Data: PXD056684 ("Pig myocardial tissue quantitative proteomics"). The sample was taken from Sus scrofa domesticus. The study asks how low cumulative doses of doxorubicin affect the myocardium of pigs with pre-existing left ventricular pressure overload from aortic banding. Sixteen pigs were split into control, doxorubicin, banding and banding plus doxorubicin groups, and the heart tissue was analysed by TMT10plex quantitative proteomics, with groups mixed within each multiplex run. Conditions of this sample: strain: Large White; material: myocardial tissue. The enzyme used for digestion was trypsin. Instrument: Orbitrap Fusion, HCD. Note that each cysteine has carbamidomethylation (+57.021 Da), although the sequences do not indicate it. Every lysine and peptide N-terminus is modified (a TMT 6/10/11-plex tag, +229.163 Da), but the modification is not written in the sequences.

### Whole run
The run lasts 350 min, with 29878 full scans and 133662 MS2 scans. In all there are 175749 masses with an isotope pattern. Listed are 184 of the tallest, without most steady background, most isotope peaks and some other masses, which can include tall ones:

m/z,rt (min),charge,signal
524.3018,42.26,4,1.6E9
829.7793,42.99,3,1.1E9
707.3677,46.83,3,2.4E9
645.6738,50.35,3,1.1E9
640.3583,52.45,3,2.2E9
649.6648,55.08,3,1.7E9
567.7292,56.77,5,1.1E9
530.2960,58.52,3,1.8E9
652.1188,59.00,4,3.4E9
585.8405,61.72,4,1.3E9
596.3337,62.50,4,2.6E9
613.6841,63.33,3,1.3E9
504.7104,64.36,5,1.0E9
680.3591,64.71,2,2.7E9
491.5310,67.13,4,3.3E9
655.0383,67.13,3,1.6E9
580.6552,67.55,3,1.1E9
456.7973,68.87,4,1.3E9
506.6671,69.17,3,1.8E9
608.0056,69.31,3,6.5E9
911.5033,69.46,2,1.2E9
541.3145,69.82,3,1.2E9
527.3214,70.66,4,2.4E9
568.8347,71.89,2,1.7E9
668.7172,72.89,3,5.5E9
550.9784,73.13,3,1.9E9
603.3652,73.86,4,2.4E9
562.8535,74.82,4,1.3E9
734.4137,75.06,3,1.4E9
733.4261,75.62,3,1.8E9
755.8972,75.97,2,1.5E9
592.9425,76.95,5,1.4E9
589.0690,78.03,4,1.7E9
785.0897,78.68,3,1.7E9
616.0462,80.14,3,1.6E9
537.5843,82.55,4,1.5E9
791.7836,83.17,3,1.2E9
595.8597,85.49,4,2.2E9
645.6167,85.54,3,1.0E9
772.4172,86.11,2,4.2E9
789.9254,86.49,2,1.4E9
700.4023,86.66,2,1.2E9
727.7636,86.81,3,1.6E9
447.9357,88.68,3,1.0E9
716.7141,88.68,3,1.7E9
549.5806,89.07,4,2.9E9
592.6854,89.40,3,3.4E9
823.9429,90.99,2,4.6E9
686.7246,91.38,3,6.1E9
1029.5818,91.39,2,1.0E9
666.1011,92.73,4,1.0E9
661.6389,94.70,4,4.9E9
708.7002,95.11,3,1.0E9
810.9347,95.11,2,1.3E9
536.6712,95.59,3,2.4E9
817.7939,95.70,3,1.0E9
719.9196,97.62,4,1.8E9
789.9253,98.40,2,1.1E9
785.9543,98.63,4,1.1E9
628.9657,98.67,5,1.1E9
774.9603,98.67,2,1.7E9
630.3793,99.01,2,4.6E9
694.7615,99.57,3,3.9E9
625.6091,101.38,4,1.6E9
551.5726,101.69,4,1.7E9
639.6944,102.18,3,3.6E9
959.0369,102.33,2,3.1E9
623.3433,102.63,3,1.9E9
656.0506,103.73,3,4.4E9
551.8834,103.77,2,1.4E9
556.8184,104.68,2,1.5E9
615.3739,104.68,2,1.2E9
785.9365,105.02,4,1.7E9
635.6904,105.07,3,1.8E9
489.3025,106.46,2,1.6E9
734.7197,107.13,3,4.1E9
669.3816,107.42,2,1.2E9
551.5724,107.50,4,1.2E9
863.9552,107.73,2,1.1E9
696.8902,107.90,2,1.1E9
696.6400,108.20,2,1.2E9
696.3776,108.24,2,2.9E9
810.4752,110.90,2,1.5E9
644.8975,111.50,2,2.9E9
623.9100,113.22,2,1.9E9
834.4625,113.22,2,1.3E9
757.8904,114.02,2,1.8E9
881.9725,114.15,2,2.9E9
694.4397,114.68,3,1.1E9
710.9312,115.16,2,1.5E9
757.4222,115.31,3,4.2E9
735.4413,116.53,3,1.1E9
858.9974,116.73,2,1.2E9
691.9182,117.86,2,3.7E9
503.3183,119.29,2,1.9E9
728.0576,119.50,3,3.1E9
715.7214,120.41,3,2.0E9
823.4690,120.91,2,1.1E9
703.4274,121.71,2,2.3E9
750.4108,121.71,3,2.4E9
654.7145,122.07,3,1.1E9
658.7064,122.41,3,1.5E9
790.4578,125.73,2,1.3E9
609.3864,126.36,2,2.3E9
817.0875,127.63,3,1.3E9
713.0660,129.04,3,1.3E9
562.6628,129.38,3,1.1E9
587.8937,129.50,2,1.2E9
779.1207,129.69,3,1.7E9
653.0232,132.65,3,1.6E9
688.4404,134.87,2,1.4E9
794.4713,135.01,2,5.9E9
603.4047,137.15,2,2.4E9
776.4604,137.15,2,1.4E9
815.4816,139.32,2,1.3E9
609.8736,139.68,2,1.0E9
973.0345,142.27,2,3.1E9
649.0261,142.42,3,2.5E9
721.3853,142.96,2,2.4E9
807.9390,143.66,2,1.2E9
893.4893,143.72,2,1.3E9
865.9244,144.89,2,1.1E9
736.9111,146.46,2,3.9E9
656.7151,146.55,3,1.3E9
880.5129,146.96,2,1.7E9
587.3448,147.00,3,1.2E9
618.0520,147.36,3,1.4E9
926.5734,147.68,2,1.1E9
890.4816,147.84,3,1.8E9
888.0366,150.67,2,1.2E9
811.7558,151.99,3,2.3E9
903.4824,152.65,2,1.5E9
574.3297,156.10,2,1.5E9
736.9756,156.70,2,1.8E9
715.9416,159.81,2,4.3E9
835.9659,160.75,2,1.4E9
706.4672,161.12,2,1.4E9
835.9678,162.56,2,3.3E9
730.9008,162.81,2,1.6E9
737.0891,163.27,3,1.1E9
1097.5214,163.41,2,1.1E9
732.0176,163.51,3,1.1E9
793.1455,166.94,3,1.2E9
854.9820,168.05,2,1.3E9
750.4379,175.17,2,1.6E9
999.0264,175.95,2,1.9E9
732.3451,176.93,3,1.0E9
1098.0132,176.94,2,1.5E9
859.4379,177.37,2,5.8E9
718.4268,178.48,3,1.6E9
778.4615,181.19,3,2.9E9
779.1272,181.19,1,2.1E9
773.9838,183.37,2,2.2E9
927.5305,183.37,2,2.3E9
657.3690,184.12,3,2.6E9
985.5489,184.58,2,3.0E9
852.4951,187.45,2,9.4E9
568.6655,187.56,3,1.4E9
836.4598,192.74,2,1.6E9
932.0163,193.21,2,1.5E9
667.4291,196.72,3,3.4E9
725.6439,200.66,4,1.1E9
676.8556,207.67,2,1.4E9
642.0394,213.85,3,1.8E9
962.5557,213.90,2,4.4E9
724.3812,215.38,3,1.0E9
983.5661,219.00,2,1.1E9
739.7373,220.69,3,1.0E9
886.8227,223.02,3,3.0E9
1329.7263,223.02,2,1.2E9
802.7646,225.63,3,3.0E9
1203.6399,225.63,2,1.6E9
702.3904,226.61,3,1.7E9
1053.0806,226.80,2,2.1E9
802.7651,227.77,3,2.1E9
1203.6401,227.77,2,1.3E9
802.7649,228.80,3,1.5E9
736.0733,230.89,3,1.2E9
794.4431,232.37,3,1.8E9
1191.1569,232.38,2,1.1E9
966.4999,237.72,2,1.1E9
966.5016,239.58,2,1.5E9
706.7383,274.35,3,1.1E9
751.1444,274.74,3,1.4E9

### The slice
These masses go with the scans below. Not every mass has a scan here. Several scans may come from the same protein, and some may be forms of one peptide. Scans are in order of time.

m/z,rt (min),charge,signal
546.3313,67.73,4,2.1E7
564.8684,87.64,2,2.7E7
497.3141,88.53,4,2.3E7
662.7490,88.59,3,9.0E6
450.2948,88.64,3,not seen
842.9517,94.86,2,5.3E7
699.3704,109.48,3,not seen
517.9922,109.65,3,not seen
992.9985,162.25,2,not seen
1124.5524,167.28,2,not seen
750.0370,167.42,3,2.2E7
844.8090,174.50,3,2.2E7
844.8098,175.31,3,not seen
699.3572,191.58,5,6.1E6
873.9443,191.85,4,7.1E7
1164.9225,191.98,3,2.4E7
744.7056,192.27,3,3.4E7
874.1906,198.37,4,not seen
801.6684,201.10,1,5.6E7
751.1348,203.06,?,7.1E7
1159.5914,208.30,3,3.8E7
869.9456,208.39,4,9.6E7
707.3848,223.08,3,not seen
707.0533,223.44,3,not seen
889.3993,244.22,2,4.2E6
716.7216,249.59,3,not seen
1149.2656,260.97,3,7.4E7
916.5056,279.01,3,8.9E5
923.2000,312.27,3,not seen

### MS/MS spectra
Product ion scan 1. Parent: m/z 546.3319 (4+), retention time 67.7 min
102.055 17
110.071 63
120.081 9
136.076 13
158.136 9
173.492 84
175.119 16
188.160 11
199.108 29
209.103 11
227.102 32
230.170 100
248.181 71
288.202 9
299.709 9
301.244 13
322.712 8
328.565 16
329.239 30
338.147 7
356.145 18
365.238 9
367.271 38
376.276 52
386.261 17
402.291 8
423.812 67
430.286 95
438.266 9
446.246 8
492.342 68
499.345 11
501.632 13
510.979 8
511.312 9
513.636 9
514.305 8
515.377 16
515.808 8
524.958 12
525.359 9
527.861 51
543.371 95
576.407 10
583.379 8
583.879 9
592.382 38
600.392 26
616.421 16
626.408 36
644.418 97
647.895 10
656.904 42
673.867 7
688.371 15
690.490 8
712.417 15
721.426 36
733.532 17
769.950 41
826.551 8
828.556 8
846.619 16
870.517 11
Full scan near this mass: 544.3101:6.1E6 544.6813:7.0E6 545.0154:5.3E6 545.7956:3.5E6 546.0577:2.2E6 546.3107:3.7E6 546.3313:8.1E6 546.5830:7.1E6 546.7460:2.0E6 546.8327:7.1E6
Marked peaks: y1 +K (376.276) | y2 +K (733.532) | y2 2+ (367.271) | y3 +L (846.619) | y3 2+ (423.812) | y4 2+ +H (492.342) | y4 3+ (328.565) | y5 2+ +A (527.861) | y6 2+ +E (592.382) | y7 2+ +E (656.904) | y7 3+ (438.266) | y8 2+ +E (721.426) | y9 2+ +P (769.950) | y9 3+ (513.636) | b1 +V (329.239) | b2 +T (430.286) | b3 +L (543.371) | b4 +T (644.418) | b6 +PE (870.517) | y6-H2O 2+ (583.379) | y7-H2O 2+ (647.895) | y8-H2O 2+ (712.417) | b3-H2O (525.359) | b4-H2O (626.408) | a1 (301.244) | a2 (402.291) | a3 (515.377) | a4 (616.421) | internal-TP (199.108) | internal-AH (209.103) | internal-PE (227.102) | internal-EAH (338.147) | internal-PEE (356.145) | E immonium (102.055) | H immonium (110.071) | tag ion (230.170) | y6-H2O 2+ 13C (583.879)
Assignment: VTLTPEEEAHLKK, confident

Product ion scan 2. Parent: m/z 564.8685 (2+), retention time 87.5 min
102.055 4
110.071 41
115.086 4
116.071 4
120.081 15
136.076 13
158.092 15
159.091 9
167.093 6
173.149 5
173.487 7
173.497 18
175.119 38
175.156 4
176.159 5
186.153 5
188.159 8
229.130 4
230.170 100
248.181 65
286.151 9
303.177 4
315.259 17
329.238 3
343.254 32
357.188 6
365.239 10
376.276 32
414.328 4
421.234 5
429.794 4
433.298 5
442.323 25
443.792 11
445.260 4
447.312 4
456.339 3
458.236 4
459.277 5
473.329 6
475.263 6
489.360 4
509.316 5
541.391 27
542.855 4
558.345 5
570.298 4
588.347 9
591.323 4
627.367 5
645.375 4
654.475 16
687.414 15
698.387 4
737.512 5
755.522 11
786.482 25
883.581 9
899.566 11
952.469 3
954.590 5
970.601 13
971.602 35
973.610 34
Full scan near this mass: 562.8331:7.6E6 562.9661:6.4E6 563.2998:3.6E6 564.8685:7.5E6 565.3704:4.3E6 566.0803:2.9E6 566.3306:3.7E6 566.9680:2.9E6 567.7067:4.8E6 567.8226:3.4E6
Marked peaks: y1 +R (175.119) | y3 +GA (303.177) | y5 +TA (475.263) | y6 +I (588.347) | y7 +V (687.414) | y8 +V (786.482) | b1 +L (343.254) | b2 +V (442.323) | b3 +V (541.391) | b4 +I (654.475) | b5 +T (755.522) | b7 +AG (883.581) | y1-NH3 (158.092) | y2-NH3 (229.130) | y3-NH3 (286.151) | y4-NH3 (357.188) | y5-NH3 (458.236) | b5-H2O (737.512) | a1 (315.259) | a2 (414.328) | tag ion (230.170)
Assignment: LVVITAGAR, confident

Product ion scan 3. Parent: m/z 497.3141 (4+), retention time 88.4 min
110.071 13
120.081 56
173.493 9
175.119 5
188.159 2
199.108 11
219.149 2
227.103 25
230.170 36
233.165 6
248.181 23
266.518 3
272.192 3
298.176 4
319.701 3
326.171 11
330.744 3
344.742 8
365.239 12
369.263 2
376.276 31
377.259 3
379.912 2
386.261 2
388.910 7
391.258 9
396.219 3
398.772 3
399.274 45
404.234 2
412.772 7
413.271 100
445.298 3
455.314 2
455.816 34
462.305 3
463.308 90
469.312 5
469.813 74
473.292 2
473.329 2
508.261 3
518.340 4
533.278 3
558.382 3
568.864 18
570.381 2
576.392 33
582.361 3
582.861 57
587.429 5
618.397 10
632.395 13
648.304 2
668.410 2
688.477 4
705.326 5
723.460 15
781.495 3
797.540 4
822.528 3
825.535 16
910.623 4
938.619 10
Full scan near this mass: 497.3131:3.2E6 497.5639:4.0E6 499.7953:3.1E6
Marked peaks: y1 +K (376.276) | y2 +S (463.308) | y3 +L (576.392) | y4 +F (723.460) | y5 +V (822.528) | b1 +K (587.429) | b2 +T (688.477) | b2 2+ (344.742) | b3 +H (825.535) | b3 2+ (413.271) | b4 +I (938.619) | b4 2+ (469.813) | b5 2+ +P (518.340) | b6 2+ +E (582.861) | b6 3+ (388.910) | b7 2+ +V (632.395) | y2-H2O (445.298) | y3-H2O (558.382) | a3 (797.540) | a4 (910.623) | internal-PE-CO (199.108) | internal-PE (227.103) | internal-PEV (326.171) | H immonium (110.071) | F immonium (120.081) | tag ion (230.170)
Assignment: KTHIPEVFLSK, confident

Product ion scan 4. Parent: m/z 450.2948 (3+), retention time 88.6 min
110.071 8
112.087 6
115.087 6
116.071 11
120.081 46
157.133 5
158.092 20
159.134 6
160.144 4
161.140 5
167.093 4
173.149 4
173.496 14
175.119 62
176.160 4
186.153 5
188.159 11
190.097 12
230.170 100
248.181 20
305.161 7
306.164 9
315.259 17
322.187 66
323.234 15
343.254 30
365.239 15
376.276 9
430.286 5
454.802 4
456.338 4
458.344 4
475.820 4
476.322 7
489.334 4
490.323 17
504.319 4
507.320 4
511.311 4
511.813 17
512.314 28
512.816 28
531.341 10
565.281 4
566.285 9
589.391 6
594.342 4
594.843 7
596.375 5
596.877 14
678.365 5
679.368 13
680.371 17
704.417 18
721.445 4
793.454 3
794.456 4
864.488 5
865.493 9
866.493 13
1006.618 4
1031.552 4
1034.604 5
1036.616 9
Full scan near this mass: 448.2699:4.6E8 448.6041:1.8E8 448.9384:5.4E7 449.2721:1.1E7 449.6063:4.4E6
Marked peaks: y1 +R (175.119) | y3 2+ +KI (323.234) | y5 2+ +VD (430.286) | y6 +F (1006.618) | b1 +L (343.254) | b2 +F (490.323) | b3 +V (589.391) | b4 +D (704.417) | b5 2+ +K (531.341) | y1-NH3 (158.092) | a1 (315.259) | R-NH3 immonium (112.087) | F immonium (120.081) | tag ion (230.170)
Assignment: LFVDKIR, confident

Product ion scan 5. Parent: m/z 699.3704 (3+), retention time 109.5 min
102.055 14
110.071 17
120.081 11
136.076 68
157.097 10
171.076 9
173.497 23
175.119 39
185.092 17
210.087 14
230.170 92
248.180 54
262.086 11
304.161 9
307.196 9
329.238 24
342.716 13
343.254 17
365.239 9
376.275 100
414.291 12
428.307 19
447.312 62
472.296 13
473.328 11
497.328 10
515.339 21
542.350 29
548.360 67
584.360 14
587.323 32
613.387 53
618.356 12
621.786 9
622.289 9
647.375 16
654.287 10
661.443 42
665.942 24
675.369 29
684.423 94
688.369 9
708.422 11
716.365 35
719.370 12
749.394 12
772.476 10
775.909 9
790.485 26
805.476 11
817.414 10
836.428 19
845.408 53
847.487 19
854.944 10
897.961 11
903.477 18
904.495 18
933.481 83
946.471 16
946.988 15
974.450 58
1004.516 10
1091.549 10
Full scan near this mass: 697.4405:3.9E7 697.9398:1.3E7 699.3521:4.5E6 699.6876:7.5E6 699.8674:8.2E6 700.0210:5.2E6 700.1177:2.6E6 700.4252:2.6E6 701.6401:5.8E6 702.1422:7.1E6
Marked peaks: y1 +R (175.119) | y6 (618.356) | y7 +M (749.394) | y8 +S (836.428) | y9 +P (933.481) | y10 +A (1004.516) | y11 +S (1091.549) | b2 +AL (414.291) | b3 +Q (542.350) | b4 +A (613.387) | b5 +A (684.423) | b6 +Y (847.487) | Y immonium (136.076) | tag ion (230.170)
Assignment: ALQAAYGTSAPSMTSAALR, confident
Probable second peptide in the scan: LEDEEEM(ox)NAELTAK (3+), giving y1 (376.275) | y2 (447.312) | b2 (472.296) | y3 (548.360) | b3 (587.323) | y4 (661.443) | b4 (716.365) | y5 (790.485) | b5 (845.408) | b6 (974.450)

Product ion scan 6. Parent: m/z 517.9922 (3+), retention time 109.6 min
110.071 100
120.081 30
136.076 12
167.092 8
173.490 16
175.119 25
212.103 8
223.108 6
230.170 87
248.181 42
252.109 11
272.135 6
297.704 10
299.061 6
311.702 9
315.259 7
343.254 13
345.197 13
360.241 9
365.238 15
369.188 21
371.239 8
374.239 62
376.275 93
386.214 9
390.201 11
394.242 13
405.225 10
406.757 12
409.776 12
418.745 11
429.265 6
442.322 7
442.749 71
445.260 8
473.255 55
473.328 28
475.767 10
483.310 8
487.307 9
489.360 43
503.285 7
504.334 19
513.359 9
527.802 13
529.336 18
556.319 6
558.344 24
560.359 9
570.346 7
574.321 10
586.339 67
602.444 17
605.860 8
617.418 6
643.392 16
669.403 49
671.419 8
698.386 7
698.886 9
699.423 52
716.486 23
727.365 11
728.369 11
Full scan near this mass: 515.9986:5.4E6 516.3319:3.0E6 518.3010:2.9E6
Marked peaks: y1 +K (376.275) | y2 +L (489.360) | y3 +L (602.444) | y4 +N (716.486) | b1 +D (345.197) | b2 +Q (473.255) | b3 +L (586.339) | b4 +I (699.423) | b5 2+ +H (418.745) | b6 2+ +N (475.767) | a2 (445.260) | a3 (558.344) | H immonium (110.071) | tag ion (230.170)
Assignment: DQLIHNLLK, confident

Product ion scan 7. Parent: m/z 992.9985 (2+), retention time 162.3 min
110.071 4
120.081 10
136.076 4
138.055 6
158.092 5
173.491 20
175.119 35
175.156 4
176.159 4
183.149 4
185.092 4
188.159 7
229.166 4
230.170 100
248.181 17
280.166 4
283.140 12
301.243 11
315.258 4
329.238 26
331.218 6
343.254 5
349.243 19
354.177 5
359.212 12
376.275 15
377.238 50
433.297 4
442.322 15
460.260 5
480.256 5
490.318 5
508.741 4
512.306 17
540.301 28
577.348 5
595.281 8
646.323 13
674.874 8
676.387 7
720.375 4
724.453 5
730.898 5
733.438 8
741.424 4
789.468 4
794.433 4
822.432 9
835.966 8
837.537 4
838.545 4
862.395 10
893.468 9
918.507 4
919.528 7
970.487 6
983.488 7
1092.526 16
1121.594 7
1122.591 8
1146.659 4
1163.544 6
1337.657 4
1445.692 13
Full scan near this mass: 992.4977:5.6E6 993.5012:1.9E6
Marked peaks: y1 +R (175.119) | y5 (595.281) | y10 (1092.526) | y12 2+ +QA (646.323) | y14 +PG (1445.692) | b1 +F (377.238) | b2 +Y (540.301) | b5 +PGQ (822.432) | b6 +A (893.468) | y1-NH3 (158.092) | a1 (349.243) | a2 (512.306) | a5 (794.433) | internal-PGQ (283.140) | internal-PGQA (354.177) | F immonium (120.081) | Y immonium (136.076) | tag ion (230.170)
Assignment: FYPGQAPSLAESFADR, fairly confident
Probable second peptide in the scan: VLPNAIVQSVGVSGGK (2+), giving y1 (376.275) | y2 (433.297) | b2 (442.322) | y3 (490.318) | y4 (577.348) | b5 (724.453) | y6 (733.438) | b6 (837.537) | y10 (1146.659)

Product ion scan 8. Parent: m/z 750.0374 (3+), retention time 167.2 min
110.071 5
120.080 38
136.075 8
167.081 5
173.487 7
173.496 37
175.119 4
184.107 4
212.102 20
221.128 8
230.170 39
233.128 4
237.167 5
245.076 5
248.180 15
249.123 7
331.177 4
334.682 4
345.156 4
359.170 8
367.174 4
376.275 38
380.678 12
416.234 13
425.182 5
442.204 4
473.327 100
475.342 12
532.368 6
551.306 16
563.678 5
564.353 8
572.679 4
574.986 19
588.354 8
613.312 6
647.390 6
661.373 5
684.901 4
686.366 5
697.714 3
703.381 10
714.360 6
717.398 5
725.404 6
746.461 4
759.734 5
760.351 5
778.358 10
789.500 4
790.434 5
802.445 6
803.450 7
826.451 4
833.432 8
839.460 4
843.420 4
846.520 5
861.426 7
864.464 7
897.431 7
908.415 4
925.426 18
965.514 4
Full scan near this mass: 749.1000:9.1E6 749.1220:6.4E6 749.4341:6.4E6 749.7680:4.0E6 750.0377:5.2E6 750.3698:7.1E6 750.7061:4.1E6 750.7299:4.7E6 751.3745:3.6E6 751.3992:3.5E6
Marked peaks: y1 +K (376.275) | y2 +P (473.327) | y2 2+ (237.167) | y3 +D (588.354) | y4 +E (717.398) | y5 +F (864.464) | y6 +T (965.514) | y12 2+ (843.420) | b2 +AD (416.234) | b5 +M(ox)NT (778.358) | b6 +F (925.426) | b4-CH4SO (613.312) | b5-CH4SO (714.360) | b5-H2O (760.351) | b6-CH4SO (861.426) | a6 (897.431) | internal-FPN (359.170) | F immonium (120.080) | tag ion (230.170)
Assignment: ADM(ox)NTFPNFTFEDPK, confident

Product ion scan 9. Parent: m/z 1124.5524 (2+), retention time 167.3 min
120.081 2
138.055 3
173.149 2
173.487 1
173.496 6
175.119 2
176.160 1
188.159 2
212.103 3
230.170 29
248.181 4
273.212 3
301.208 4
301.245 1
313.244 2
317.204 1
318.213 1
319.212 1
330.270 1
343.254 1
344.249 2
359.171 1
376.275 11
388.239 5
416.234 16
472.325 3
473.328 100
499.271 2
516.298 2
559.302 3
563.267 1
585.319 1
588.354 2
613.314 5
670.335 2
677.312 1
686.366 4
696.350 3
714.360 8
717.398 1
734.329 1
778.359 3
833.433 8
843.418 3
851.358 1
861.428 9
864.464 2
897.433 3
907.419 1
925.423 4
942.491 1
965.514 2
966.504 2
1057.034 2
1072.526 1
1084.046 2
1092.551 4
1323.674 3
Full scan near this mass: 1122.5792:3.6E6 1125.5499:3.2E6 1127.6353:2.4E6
The same neutral mass as scan 8, at another charge and at about the same time. Shared peaks include scan 8's b6, y1, y2, y3, y4, y5, y6 and y12 2+.
Marked peaks: y1 +K (376.275) | y2 +P (473.328) | y3 +D (588.354) | y4 +E (717.398) | y5 +F (864.464) | y6 +T (965.514) | y9 +PNF (1323.674) | y12 2+ +NTF (843.418) | b1 +A (301.208) | b2 +D (416.234) | b3 +M(ox) (563.267) | b4 +N (677.312) | b5 +T (778.359) | b6 +F (925.423) | b3-CH4SO (499.271) | b4-CH4SO (613.314) | b5-CH4SO (714.360) | b6-CH4SO (861.428) | b6-H2O (907.419) | b8-CH4SO (1072.526) | a1 (273.212) | a2 (388.239) | a6 (897.433) | p-CH4SO 2+ (1092.551) | internal-PN (212.103) | internal-FPN (359.171) | F immonium (120.081) | tag ion (230.170)
Assignment: ADM(ox)NTFPNFTFEDPK, confident

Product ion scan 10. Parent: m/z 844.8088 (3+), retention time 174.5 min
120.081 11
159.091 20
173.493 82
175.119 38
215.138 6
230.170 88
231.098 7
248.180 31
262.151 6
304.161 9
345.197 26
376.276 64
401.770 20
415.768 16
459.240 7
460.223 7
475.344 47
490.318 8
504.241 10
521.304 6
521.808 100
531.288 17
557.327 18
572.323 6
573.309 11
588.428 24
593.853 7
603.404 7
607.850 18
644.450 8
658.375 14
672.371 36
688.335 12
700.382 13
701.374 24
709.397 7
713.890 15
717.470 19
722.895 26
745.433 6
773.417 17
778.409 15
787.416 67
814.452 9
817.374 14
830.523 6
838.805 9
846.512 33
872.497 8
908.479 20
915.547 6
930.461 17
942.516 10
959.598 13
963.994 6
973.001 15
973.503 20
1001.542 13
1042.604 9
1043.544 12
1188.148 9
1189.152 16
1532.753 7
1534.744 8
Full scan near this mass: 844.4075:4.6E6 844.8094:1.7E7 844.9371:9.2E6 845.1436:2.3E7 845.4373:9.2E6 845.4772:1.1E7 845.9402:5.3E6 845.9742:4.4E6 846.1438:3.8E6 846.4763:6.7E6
Marked peaks: y1 +K (376.276) | y2 +V (475.344) | y3 +L (588.428) | y4 +E (717.470) | y5 +E (846.512) | y6 +L (959.598) | b2 +GK (644.450) | b3 +W (830.523) | b3 2+ (415.768) | b5 +PD (1042.604) | b5 2+ (521.808) | b6 2+ +A (557.327) | b7 2+ +T (607.850) | b8 2+ +E (672.371) | b9 2+ +T (722.895) | b10 2+ +E (787.416) | b12 2+ +LE (908.479) | b13 2+ +E (973.001) | b9-H2O 2+ (713.890) | b10-H2O 2+ (778.409) | b13-H2O 2+ (963.994) | p-H2O 3+ (838.805) | internal-TE (231.098) | W immonium (159.091) | tag ion (230.170) | b13 2+ 13C (973.503)
Assignment: GKWPDATETELEELVK, confident

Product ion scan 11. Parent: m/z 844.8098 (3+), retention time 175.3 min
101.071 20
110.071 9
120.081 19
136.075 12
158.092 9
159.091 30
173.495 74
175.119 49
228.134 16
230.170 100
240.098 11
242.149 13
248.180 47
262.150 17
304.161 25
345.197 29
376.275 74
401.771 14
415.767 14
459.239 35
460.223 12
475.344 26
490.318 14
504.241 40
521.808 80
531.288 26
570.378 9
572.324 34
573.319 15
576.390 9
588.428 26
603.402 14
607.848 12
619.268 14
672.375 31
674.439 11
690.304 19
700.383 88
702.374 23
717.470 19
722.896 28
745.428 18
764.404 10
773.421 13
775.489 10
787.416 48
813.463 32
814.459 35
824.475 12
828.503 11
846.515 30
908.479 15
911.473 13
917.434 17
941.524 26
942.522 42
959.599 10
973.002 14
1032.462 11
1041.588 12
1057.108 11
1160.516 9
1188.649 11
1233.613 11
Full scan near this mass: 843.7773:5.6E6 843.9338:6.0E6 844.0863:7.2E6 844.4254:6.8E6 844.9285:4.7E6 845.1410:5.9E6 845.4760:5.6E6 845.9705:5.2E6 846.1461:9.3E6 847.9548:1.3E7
Same precursor as scan 10. The peaks in common include scan 10's b12 2+, b13 2+, y1, y2, y3, y4, y5 and y6.
Marked peaks: y1 +K (376.275) | y2 +V (475.344) | y3 +L (588.428) | y4 +E (717.470) | y5 +E (846.515) | y6 +L (959.599) | b3 2+ +GKW (415.767) | b5 2+ +PD (521.808) | b7 2+ +AT (607.848) | b8 2+ +E (672.375) | b9 2+ +T (722.896) | b10 2+ +E (787.416) | b12 2+ +LE (908.479) | b13 2+ +E (973.002) | y5-H2O (828.503) | W immonium (159.091) | tag ion (230.170)
Assignment: GKWPDATETELEELVK, confident
Probable second peptide in the scan: NDLQLQVQAEQDNLADAEER (3+), giving y1 (175.119) | y2 (304.161) | b2 (459.239) | y4 (504.241) | b3 (572.324) | y5 (619.268) | y6 (690.304) | b4 (700.383) | b5 (813.463) | y8 (917.434) | b6 (941.524) | y9 (1032.462) | y10 (1160.516)

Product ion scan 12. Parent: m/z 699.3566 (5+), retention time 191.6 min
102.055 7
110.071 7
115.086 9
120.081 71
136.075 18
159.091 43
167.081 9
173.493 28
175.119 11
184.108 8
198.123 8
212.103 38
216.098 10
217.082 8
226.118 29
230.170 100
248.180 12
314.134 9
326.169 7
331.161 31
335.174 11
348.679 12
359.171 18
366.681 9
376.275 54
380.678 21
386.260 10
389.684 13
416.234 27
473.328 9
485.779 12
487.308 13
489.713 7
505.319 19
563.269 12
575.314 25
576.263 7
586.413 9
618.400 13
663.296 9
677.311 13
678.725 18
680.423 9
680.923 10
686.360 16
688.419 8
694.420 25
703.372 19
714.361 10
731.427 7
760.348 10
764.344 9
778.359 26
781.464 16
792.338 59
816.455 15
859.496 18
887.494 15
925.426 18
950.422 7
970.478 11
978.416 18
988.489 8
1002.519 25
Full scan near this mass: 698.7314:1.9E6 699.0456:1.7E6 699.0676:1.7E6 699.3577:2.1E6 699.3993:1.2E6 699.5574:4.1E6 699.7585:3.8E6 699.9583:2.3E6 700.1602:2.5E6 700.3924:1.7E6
Compared with scan 8, the neutral mass is about 1244.66 Da heavier. Recurring here: that scan's b2, b5 and b6. Shifted by that mass, divided by the ion's charge: scan 8's y2 2+ to 859.496 (y11 2+ here).
Marked peaks: y3 +PQS (331.161) | y4 +K (688.419) | y11 2+ (859.496) | b2 +AD (416.234) | b3 +M(ox) (563.269) | b4 +N (677.311) | b5 +T (778.359) | b6 +F (925.426) | y2-H2O (216.098) | y2-NH3 (217.082) | y3-NH3 (314.134) | b5-CH4SO (714.361) | b5-H2O (760.348) | internal-FPN (359.171) | internal-PKFE (731.427) | E immonium (102.055) | F immonium (120.081) | tag ion (230.170)
Assignment: ADM(ox)NTFPNFTFEDPKFEAVEKPQS, fairly confident

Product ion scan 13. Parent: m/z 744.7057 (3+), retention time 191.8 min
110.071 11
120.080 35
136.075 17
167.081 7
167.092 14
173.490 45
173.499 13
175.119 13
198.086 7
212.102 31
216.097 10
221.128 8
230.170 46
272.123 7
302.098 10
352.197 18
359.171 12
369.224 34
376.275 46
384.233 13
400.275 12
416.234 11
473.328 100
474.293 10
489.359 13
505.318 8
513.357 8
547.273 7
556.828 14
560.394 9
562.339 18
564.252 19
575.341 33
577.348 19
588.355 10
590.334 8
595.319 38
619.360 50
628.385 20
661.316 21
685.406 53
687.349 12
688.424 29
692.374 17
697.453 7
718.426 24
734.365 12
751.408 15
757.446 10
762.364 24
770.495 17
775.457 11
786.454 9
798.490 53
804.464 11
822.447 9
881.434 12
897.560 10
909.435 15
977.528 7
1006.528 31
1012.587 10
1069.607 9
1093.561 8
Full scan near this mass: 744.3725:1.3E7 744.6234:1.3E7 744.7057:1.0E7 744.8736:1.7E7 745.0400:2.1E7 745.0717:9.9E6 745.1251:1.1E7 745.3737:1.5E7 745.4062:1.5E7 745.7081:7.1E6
Compared with scan 9, the neutral mass is about 15.99 Da lighter. Recurring here: that scan's b2, y1, y2 and y3. Moved by the same mass: scan 9's b3 to 547.273, b4 to 661.316, b5 to 762.364, b6 to 909.435.
Marked peaks: y1 +K (376.275) | y2 +P (473.328) | y3 +D (588.355) | b2 +AD (416.234) | b3 +M (547.273) | b4 +N (661.316) | b5 +T (762.364) | b6 +F (909.435) | a5 (734.365) | a6 (881.434) | internal-FPN (359.171) | F immonium (120.080) | tag ion (230.170)
Assignment: ADMNTFPNFTFEDPK, confident
Probable second peptide in the scan: TSATLTWEPPLLDGGSK (3+), giving y4 (577.348) | b4 (590.334) | y5 (692.374) | b6 (804.464)

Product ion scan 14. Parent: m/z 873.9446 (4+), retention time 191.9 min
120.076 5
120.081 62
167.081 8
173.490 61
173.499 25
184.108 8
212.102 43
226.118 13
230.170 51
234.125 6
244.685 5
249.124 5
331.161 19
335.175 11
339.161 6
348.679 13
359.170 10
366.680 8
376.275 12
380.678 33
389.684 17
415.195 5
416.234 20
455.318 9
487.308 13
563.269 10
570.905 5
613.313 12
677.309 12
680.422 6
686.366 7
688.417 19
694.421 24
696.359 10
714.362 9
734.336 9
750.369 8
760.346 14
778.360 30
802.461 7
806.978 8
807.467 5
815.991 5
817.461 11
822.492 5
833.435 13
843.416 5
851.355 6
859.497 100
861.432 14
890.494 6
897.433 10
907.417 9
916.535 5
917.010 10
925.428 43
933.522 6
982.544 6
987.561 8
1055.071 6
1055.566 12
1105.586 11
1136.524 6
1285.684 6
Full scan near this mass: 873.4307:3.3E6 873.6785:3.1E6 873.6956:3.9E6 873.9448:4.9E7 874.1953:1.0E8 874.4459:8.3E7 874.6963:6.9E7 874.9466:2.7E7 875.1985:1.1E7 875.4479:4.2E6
Same neutral mass as scan 12, at another charge and at about the same time. Shared peaks include scan 12's b2, b3, b4, b5, b6, y3, y4 and y11 2+.
Marked peaks: y3 +PQS (331.161) | y4 +K (688.417) | y5 +E (817.461) | y6 +V (916.535) | y7 +A (987.561) | y11 2+ (859.497) | y12 2+ +D (917.010) | y14 2+ +FE (1055.071) | y15 2+ +T (1105.586) | b2 +AD (416.234) | b3 +M(ox) (563.269) | b4 +N (677.309) | b5 +T (778.360) | b6 +F (925.428) | b8 +PN (1136.524) | y10-NH3 2+ (802.461) | b4-CH4SO (613.313) | b5-CH4SO (714.362) | b5-H2O (760.346) | b6-CH4SO (861.432) | b6-H2O (907.417) | a5 (750.369) | a6 (897.433) | internal-PN-CO (184.108) | internal-PN (212.102) | internal-PQ (226.118) | internal-TF (249.124) | internal-FPN (359.170) | internal-PK (455.318) | internal-EK (487.308) | F immonium (120.081) | tag ion (230.170) | y14 2+ 13C (1055.566)
Assignment: ADM(ox)NTFPNFTFEDPKFEAVEKPQS, confident

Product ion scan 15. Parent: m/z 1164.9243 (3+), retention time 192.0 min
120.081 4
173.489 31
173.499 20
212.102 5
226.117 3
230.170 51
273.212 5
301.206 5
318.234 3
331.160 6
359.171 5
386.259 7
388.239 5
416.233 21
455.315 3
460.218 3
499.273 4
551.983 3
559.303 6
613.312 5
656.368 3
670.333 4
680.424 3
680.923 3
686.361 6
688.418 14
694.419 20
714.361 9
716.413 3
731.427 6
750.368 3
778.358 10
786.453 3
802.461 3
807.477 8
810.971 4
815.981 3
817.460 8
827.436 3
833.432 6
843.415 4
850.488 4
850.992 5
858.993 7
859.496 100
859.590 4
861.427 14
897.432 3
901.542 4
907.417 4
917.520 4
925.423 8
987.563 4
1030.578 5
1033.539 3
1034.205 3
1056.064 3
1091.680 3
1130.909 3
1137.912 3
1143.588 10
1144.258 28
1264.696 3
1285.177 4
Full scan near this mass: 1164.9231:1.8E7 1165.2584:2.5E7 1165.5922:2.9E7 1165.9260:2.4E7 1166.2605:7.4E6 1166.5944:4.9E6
Same neutral mass as scan 14, at another charge and at about the same time. Recurring here: that scan's b2, b5, b6, y3, y4, y5, y7 and y11 2+.
Marked peaks: y3 +PQS (331.160) | y4 +K (688.418) | y5 +E (817.460) | y7 +AV (987.563) | y10 2+ +KFE (810.971) | y11 2+ +P (859.496) | b1 +A (301.206) | b2 +D (416.233) | b5 +M(ox)NT (778.358) | b6 +F (925.423) | y10-NH3 2+ (802.461) | y11-H2O 2+ (850.488) | b3-CH4SO (499.273) | b4-CH4SO (613.312) | b5-CH4SO (714.361) | b6-CH4SO (861.427) | b6-H2O (907.417) | a1 (273.212) | a2 (388.239) | a5 (750.368) | a6 (897.432) | p-CH4SO 3+ (1143.588) | internal-FPN (359.171) | internal-NTFP (460.218) | internal-PKFE (731.427) | F immonium (120.081) | tag ion (230.170) | y11-H2O 2+ 13C (850.992)
Assignment: ADM(ox)NTFPNFTFEDPKFEAVEKPQS, fairly confident

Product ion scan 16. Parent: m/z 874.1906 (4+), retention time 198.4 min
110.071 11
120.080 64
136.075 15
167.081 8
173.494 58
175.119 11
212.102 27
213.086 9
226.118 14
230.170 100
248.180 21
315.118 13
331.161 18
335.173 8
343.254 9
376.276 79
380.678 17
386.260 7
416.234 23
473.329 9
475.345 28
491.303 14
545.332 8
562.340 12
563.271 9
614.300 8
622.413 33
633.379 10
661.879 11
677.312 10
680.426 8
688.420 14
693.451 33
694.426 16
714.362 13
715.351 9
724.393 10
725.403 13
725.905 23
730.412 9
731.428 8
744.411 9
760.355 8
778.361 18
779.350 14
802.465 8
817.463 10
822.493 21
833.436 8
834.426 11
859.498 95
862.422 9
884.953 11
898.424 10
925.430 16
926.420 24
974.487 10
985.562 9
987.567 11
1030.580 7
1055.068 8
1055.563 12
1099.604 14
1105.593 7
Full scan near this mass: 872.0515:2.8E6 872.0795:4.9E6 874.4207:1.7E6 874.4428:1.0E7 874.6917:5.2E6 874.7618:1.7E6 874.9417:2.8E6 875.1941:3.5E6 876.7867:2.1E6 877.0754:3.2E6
Against scan 15, this peptide measures about 0.98 Da heavier. Recurring here: that scan's b2, b5, b6, y3, y4, y5, y7 and y11 2+.
Marked peaks: y3 +PQS (331.161) | y4 +K (688.420) | y5 +E (817.463) | y7 +AV (987.567) | y11 2+ (859.498) | y14 2+ +FED (1055.068) | y15 2+ +T (1105.593) | b2 +AD (416.234) | b3 +M(ox) (563.271) | b4 +N (677.312) | b5 +T (778.361) | b6 +F (925.430) | y10-NH3 2+ (802.465) | b5-CH4SO (714.362) | b5-H2O (760.355) | internal-PKFE (731.428) | F immonium (120.080) | tag ion (230.170) | y14 2+ 13C (1055.563)
Assignment: ADM(ox)NTFPN(deam)FTFEDPKFEAVEKPQS, leaning; or ADM(ox)NTFPNFTFEDPKFEAVEKPQS isolated at M+1, doubtful

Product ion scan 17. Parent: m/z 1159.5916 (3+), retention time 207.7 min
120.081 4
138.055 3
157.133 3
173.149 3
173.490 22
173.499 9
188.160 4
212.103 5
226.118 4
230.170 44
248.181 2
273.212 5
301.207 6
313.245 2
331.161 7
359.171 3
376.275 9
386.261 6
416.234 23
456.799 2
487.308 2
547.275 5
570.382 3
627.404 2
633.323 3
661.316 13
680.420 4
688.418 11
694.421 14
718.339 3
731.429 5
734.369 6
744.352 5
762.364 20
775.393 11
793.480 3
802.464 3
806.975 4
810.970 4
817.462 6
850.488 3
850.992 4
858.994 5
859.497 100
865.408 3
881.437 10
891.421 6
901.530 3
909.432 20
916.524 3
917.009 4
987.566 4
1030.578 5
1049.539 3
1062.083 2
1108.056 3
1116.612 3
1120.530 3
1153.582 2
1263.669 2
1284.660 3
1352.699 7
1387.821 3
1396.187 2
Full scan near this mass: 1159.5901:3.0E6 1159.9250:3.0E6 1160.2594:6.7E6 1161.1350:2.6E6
Relative to scan 12, the neutral mass is about 15.99 Da lighter. Shared peaks include that scan's b2, y3, y4 and y11 2+. Moved by the same mass: that scan's b3 to 547.275, b4 to 661.316, b5 to 762.364, b6 to 909.432.
Marked peaks: y3 +PQS (331.161) | y4 +K (688.418) | y5 +E (817.462) | y6 +V (916.524) | y7 +A (987.566) | y8 +E (1116.612) | y9 +F (1263.669) | y10 2+ +K (810.970) | y11 2+ +P (859.497) | y12 2+ +D (917.009) | y18 2+ (1284.660) | b1 +A (301.207) | b2 +D (416.234) | b3 +M (547.275) | b4 +N (661.316) | b5 +T (762.364) | b6 +F (909.432) | b8 +PN (1120.530) | y10-NH3 2+ (802.464) | y11-H2O 2+ (850.488) | b5-H2O (744.352) | b6-H2O (891.421) | a1 (273.212) | a4 (633.323) | a5 (734.369) | a6 (881.437) | p-H2O 3+ (1153.582) | internal-PN (212.103) | internal-PQ (226.118) | internal-FPN (359.171) | internal-EK (487.308) | internal-PKFE (731.429) | internal-PKFEAV (901.530) | F immonium (120.081) | tag ion (230.170) | y11-H2O 2+ 13C (850.992)
Assignment: ADMNTFPNFTFEDPKFEAVEKPQS, confident

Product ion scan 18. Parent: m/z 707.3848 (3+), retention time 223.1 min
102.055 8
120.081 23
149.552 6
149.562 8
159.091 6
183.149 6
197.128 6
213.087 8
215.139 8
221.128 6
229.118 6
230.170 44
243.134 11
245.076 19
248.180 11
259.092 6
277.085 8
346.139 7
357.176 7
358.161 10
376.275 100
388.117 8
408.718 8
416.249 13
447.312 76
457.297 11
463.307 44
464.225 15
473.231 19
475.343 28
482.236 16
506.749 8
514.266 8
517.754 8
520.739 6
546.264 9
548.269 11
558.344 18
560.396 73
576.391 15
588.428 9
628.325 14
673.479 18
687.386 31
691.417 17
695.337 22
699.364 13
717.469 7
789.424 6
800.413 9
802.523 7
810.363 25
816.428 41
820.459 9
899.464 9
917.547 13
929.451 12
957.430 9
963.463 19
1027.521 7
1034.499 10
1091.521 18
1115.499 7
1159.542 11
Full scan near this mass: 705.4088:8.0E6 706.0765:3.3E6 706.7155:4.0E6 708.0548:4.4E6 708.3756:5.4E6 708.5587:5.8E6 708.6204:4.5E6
Marked peaks: y1 +K (376.275) | y2 +V (475.343) | y3 +L (588.428) | y4 +E (717.469) | b1 +W (416.249) | b3 +PD (628.325) | b4 +A (699.364) | b5 +T (800.413) | b6 +E (929.451) | b8 +TE (1159.542) | E immonium (102.055) | W immonium (159.091) | tag ion (230.170)
Assignment: WPDATETELEELVK isolated at M+2, confident

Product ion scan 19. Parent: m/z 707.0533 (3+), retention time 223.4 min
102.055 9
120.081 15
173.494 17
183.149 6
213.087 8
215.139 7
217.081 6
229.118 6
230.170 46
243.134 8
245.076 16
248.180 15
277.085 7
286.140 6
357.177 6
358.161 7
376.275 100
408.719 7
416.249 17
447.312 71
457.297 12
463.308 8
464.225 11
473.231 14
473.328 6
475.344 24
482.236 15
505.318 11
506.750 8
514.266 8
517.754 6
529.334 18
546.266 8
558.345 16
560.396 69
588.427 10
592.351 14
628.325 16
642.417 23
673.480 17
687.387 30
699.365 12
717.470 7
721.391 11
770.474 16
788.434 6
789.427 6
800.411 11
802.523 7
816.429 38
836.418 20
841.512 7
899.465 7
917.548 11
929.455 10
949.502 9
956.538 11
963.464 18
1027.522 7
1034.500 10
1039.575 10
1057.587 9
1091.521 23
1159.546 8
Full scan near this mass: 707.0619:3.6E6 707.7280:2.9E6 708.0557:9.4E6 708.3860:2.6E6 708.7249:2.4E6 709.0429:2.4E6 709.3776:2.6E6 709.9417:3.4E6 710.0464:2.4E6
Marked peaks: y1 +K (376.275) | y2 +V (475.344) | y3 +L (588.427) | y4 +E (717.470) | b1 +W (416.249) | b3 +PD (628.325) | b4 +A (699.365) | b5 +T (800.411) | b6 +E (929.455) | b8 +TE (1159.546) | E immonium (102.055) | tag ion (230.170)
Assignment: WPDATETELEELVK isolated at M+1, confident
Probable second peptide in the scan: WIIQADTLLDESEK (3+), giving y2 (505.318) | b2 (529.334) | y3 (592.351) | b3 (642.417) | y4 (721.391) | b4 (770.474) | y5 (836.418) | b5 (841.512) | y6 (949.502) | b6 (956.538) | b7 (1057.587)

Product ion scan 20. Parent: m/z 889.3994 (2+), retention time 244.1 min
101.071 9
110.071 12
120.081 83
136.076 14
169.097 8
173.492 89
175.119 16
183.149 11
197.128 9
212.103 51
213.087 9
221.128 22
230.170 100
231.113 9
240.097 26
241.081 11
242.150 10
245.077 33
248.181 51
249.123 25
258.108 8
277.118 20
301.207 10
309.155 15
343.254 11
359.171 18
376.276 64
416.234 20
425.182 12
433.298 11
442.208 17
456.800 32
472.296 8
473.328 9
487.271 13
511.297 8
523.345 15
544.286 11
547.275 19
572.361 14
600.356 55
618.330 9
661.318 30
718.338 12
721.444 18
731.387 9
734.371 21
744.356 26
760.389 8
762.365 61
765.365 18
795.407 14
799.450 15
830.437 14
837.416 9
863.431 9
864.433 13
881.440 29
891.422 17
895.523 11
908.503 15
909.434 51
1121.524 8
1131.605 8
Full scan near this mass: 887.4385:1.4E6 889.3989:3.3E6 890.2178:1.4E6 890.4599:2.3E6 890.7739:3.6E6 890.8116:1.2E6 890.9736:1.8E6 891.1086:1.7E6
Relative to scan 13, the neutral mass is about 454.31 Da lighter. Recurring here: that scan's b2, b3, b4, b5 and b6.
Marked peaks: b1 +A (301.207) | b2 +D (416.234) | b3 +M (547.275) | b4 +N (661.318) | b5 +T (762.365) | b6 +F (909.434) | y2-H2O (245.077) | b5-H2O (744.356) | b6-H2O (891.422) | a5 (734.371) | a6 (881.440) | internal-FPN (359.171) | F immonium (120.081) | tag ion (230.170)
Assignment: ADMNTFPNFTFED, confident

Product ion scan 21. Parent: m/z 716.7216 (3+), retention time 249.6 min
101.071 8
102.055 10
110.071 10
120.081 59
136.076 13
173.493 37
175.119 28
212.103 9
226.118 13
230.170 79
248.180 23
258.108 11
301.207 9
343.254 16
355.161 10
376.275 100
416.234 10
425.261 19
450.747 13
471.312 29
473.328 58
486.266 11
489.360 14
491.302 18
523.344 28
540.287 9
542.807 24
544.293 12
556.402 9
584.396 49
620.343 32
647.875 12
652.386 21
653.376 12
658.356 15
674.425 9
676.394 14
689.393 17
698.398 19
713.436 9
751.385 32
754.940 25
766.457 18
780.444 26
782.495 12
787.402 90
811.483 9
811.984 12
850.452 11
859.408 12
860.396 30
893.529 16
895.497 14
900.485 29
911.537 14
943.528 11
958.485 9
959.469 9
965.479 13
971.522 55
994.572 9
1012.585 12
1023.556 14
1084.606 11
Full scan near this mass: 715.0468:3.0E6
Marked peaks: y1 +K (376.275) | y2 +D (491.302) | y3 +E (620.343) | y4 +M (751.385) | y5 +V (850.452) | y6 +D (965.479) | b4 (658.356) | b5 +E (787.402) | b6 +I (900.485) | b7 +A (971.522) | b8 +L (1084.606) | a7 (943.528) | E immonium (102.055) | tag ion (230.170)
Assignment: ELADEIALVDVMEDK, confident
Probable second peptide in the scan: LQLPTETLQELLDLHR (3+), giving y1 (175.119) | y3 (425.261) | b2 (471.312) | y4 (540.287) | b3 (584.396) | y5 (653.376) | y6 (766.457) | b5 (782.495) | y7 (895.497) | b6 (911.537) | b7 (1012.585) | y8 (1023.556)

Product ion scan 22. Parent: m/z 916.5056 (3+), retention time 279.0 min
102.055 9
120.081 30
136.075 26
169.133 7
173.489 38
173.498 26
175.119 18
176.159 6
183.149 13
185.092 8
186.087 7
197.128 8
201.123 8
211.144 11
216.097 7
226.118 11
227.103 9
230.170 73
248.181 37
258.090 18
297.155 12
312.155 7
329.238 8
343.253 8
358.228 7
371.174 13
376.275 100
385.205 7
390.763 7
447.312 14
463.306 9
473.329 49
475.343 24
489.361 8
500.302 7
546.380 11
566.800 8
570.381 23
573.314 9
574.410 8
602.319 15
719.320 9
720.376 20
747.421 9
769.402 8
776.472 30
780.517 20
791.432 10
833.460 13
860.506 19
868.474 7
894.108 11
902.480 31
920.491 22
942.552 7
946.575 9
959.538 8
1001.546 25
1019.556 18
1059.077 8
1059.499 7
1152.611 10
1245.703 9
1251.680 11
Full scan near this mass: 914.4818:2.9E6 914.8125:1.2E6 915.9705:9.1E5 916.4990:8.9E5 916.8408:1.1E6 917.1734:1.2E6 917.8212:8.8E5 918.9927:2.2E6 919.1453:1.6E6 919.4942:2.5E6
Marked peaks: y1 +K (376.275) | y2 +V (475.343) | y3 +V (574.410) | y5 +SD (776.472) | y7 +GI (946.575) | y10 +GQN (1245.703) | b4 (720.376) | b5 +L (833.460) | b6 +S (920.491) | b7 +V (1019.556) | b6-H2O (902.480) | b7-H2O (1001.546) | internal-PCI (371.174) | E immonium (102.055) | F immonium (120.081) | tag ion (230.170)
Assignment: EDVFLSVPCILGQNGISDVVK, confident

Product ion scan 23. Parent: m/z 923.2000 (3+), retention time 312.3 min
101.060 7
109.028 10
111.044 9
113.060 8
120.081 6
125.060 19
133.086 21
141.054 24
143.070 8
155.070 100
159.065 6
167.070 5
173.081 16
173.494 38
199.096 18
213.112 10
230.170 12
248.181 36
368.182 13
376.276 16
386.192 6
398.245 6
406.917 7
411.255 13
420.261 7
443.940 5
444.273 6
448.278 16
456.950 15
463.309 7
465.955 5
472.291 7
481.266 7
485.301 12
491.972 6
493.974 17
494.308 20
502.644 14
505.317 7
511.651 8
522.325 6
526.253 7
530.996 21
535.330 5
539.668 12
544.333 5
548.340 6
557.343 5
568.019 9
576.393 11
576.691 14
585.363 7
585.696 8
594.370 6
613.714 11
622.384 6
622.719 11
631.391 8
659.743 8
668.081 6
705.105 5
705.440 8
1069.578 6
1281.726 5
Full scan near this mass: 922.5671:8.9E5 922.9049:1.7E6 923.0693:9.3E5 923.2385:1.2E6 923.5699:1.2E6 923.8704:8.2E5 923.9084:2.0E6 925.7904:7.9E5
Marked peaks: y1 +K (376.276) | y2 +S (463.309) | y3 +L (576.393) | b8 (1069.578) | b10 +VL (1281.726) | tag ion (230.170)
Assignment: VPTANLEDVLPLAEDVATILSK isolated at M+1, tentative

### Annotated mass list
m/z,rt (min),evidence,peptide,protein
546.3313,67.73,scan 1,VTLTPEEEAHLKK,LDHA
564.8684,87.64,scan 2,LVVITAGAR,LDHA
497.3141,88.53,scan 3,KTHIPEVFLSK,Vitamin D-binding protein (A0A8D0T3D6)
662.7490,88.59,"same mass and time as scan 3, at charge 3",KTHIPEVFLSK,Vitamin D-binding protein (A0A8D0T3D6)
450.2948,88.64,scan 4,LFVDKIR,ATP5PF
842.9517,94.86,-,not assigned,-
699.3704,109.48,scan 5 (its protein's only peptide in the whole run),ALQAAYGTSAPSMTSAALR,AKR7A2 (rests on one peptide)
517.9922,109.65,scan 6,DQLIHNLLK,LDHA
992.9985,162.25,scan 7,FYPGQAPSLAESFADR,BCS1L
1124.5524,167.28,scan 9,ADM(ox)NTFPNFTFEDPK,ATP5PF
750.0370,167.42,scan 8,ADM(ox)NTFPNFTFEDPK,ATP5PF
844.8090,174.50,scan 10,GKWPDATETELEELVK,Vitamin D-binding protein (A0A8D0T3D6)
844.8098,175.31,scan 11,GKWPDATETELEELVK,Vitamin D-binding protein (A0A8D0T3D6)
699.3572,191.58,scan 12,ADM(ox)NTFPNFTFEDPKFEAVEKPQS,ATP5PF
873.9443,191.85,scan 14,ADM(ox)NTFPNFTFEDPKFEAVEKPQS,ATP5PF
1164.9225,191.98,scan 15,ADM(ox)NTFPNFTFEDPKFEAVEKPQS,ATP5PF
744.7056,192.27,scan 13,ADMNTFPNFTFEDPK,ATP5PF
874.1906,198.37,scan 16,ADM(ox)NTFPN(deam)FTFEDPKFEAVEKPQS (modification uncertain),ATP5PF
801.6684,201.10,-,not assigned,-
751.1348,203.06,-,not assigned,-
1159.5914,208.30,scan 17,ADMNTFPNFTFEDPKFEAVEKPQS,ATP5PF
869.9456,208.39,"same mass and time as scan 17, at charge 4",ADMNTFPNFTFEDPKFEAVEKPQS,ATP5PF
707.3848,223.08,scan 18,WPDATETELEELVK isolated at M+2,Vitamin D-binding protein (A0A8D0T3D6)
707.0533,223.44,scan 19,WPDATETELEELVK isolated at M+1,Vitamin D-binding protein (A0A8D0T3D6)
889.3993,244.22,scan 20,ADMNTFPNFTFED,ATP5PF
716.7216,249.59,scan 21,ELADEIALVDVMEDK,LDHA
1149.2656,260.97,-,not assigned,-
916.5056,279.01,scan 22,EDVFLSVPCILGQNGISDVVK,LDHA
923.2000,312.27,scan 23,VPTANLEDVLPLAEDVATILSK isolated at M+1 (uncertain),"Vitamin D-binding protein (A0A8D0T3D6), if the peptide is right"

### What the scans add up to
- Scans 1, 2, 6, 21 and 22: 5 peptides of L-lactate dehydrogenase A chain (LDHA, P00339). These scans cover residues 6-14, 43-57, 91-99 and 285-318 of its 332 residues.
- Scans 3, 10, 11, 18 and 19: 3 peptides of Vitamin D-binding protein (GC, A0A8D0T3D6). These scans cover residues 365-375 and 440-455 of its 485 residues. Scan 23 may belong here too.
- Scans 4, 8, 9, 12, 13, 14, 15, 16, 17 and 20: 4 peptides of ATP synthase peripheral stalk subunit F6, mitochondrial (ATP5PF, P13618). These scans cover residues 10-16 and 53-76 of its 76 residues.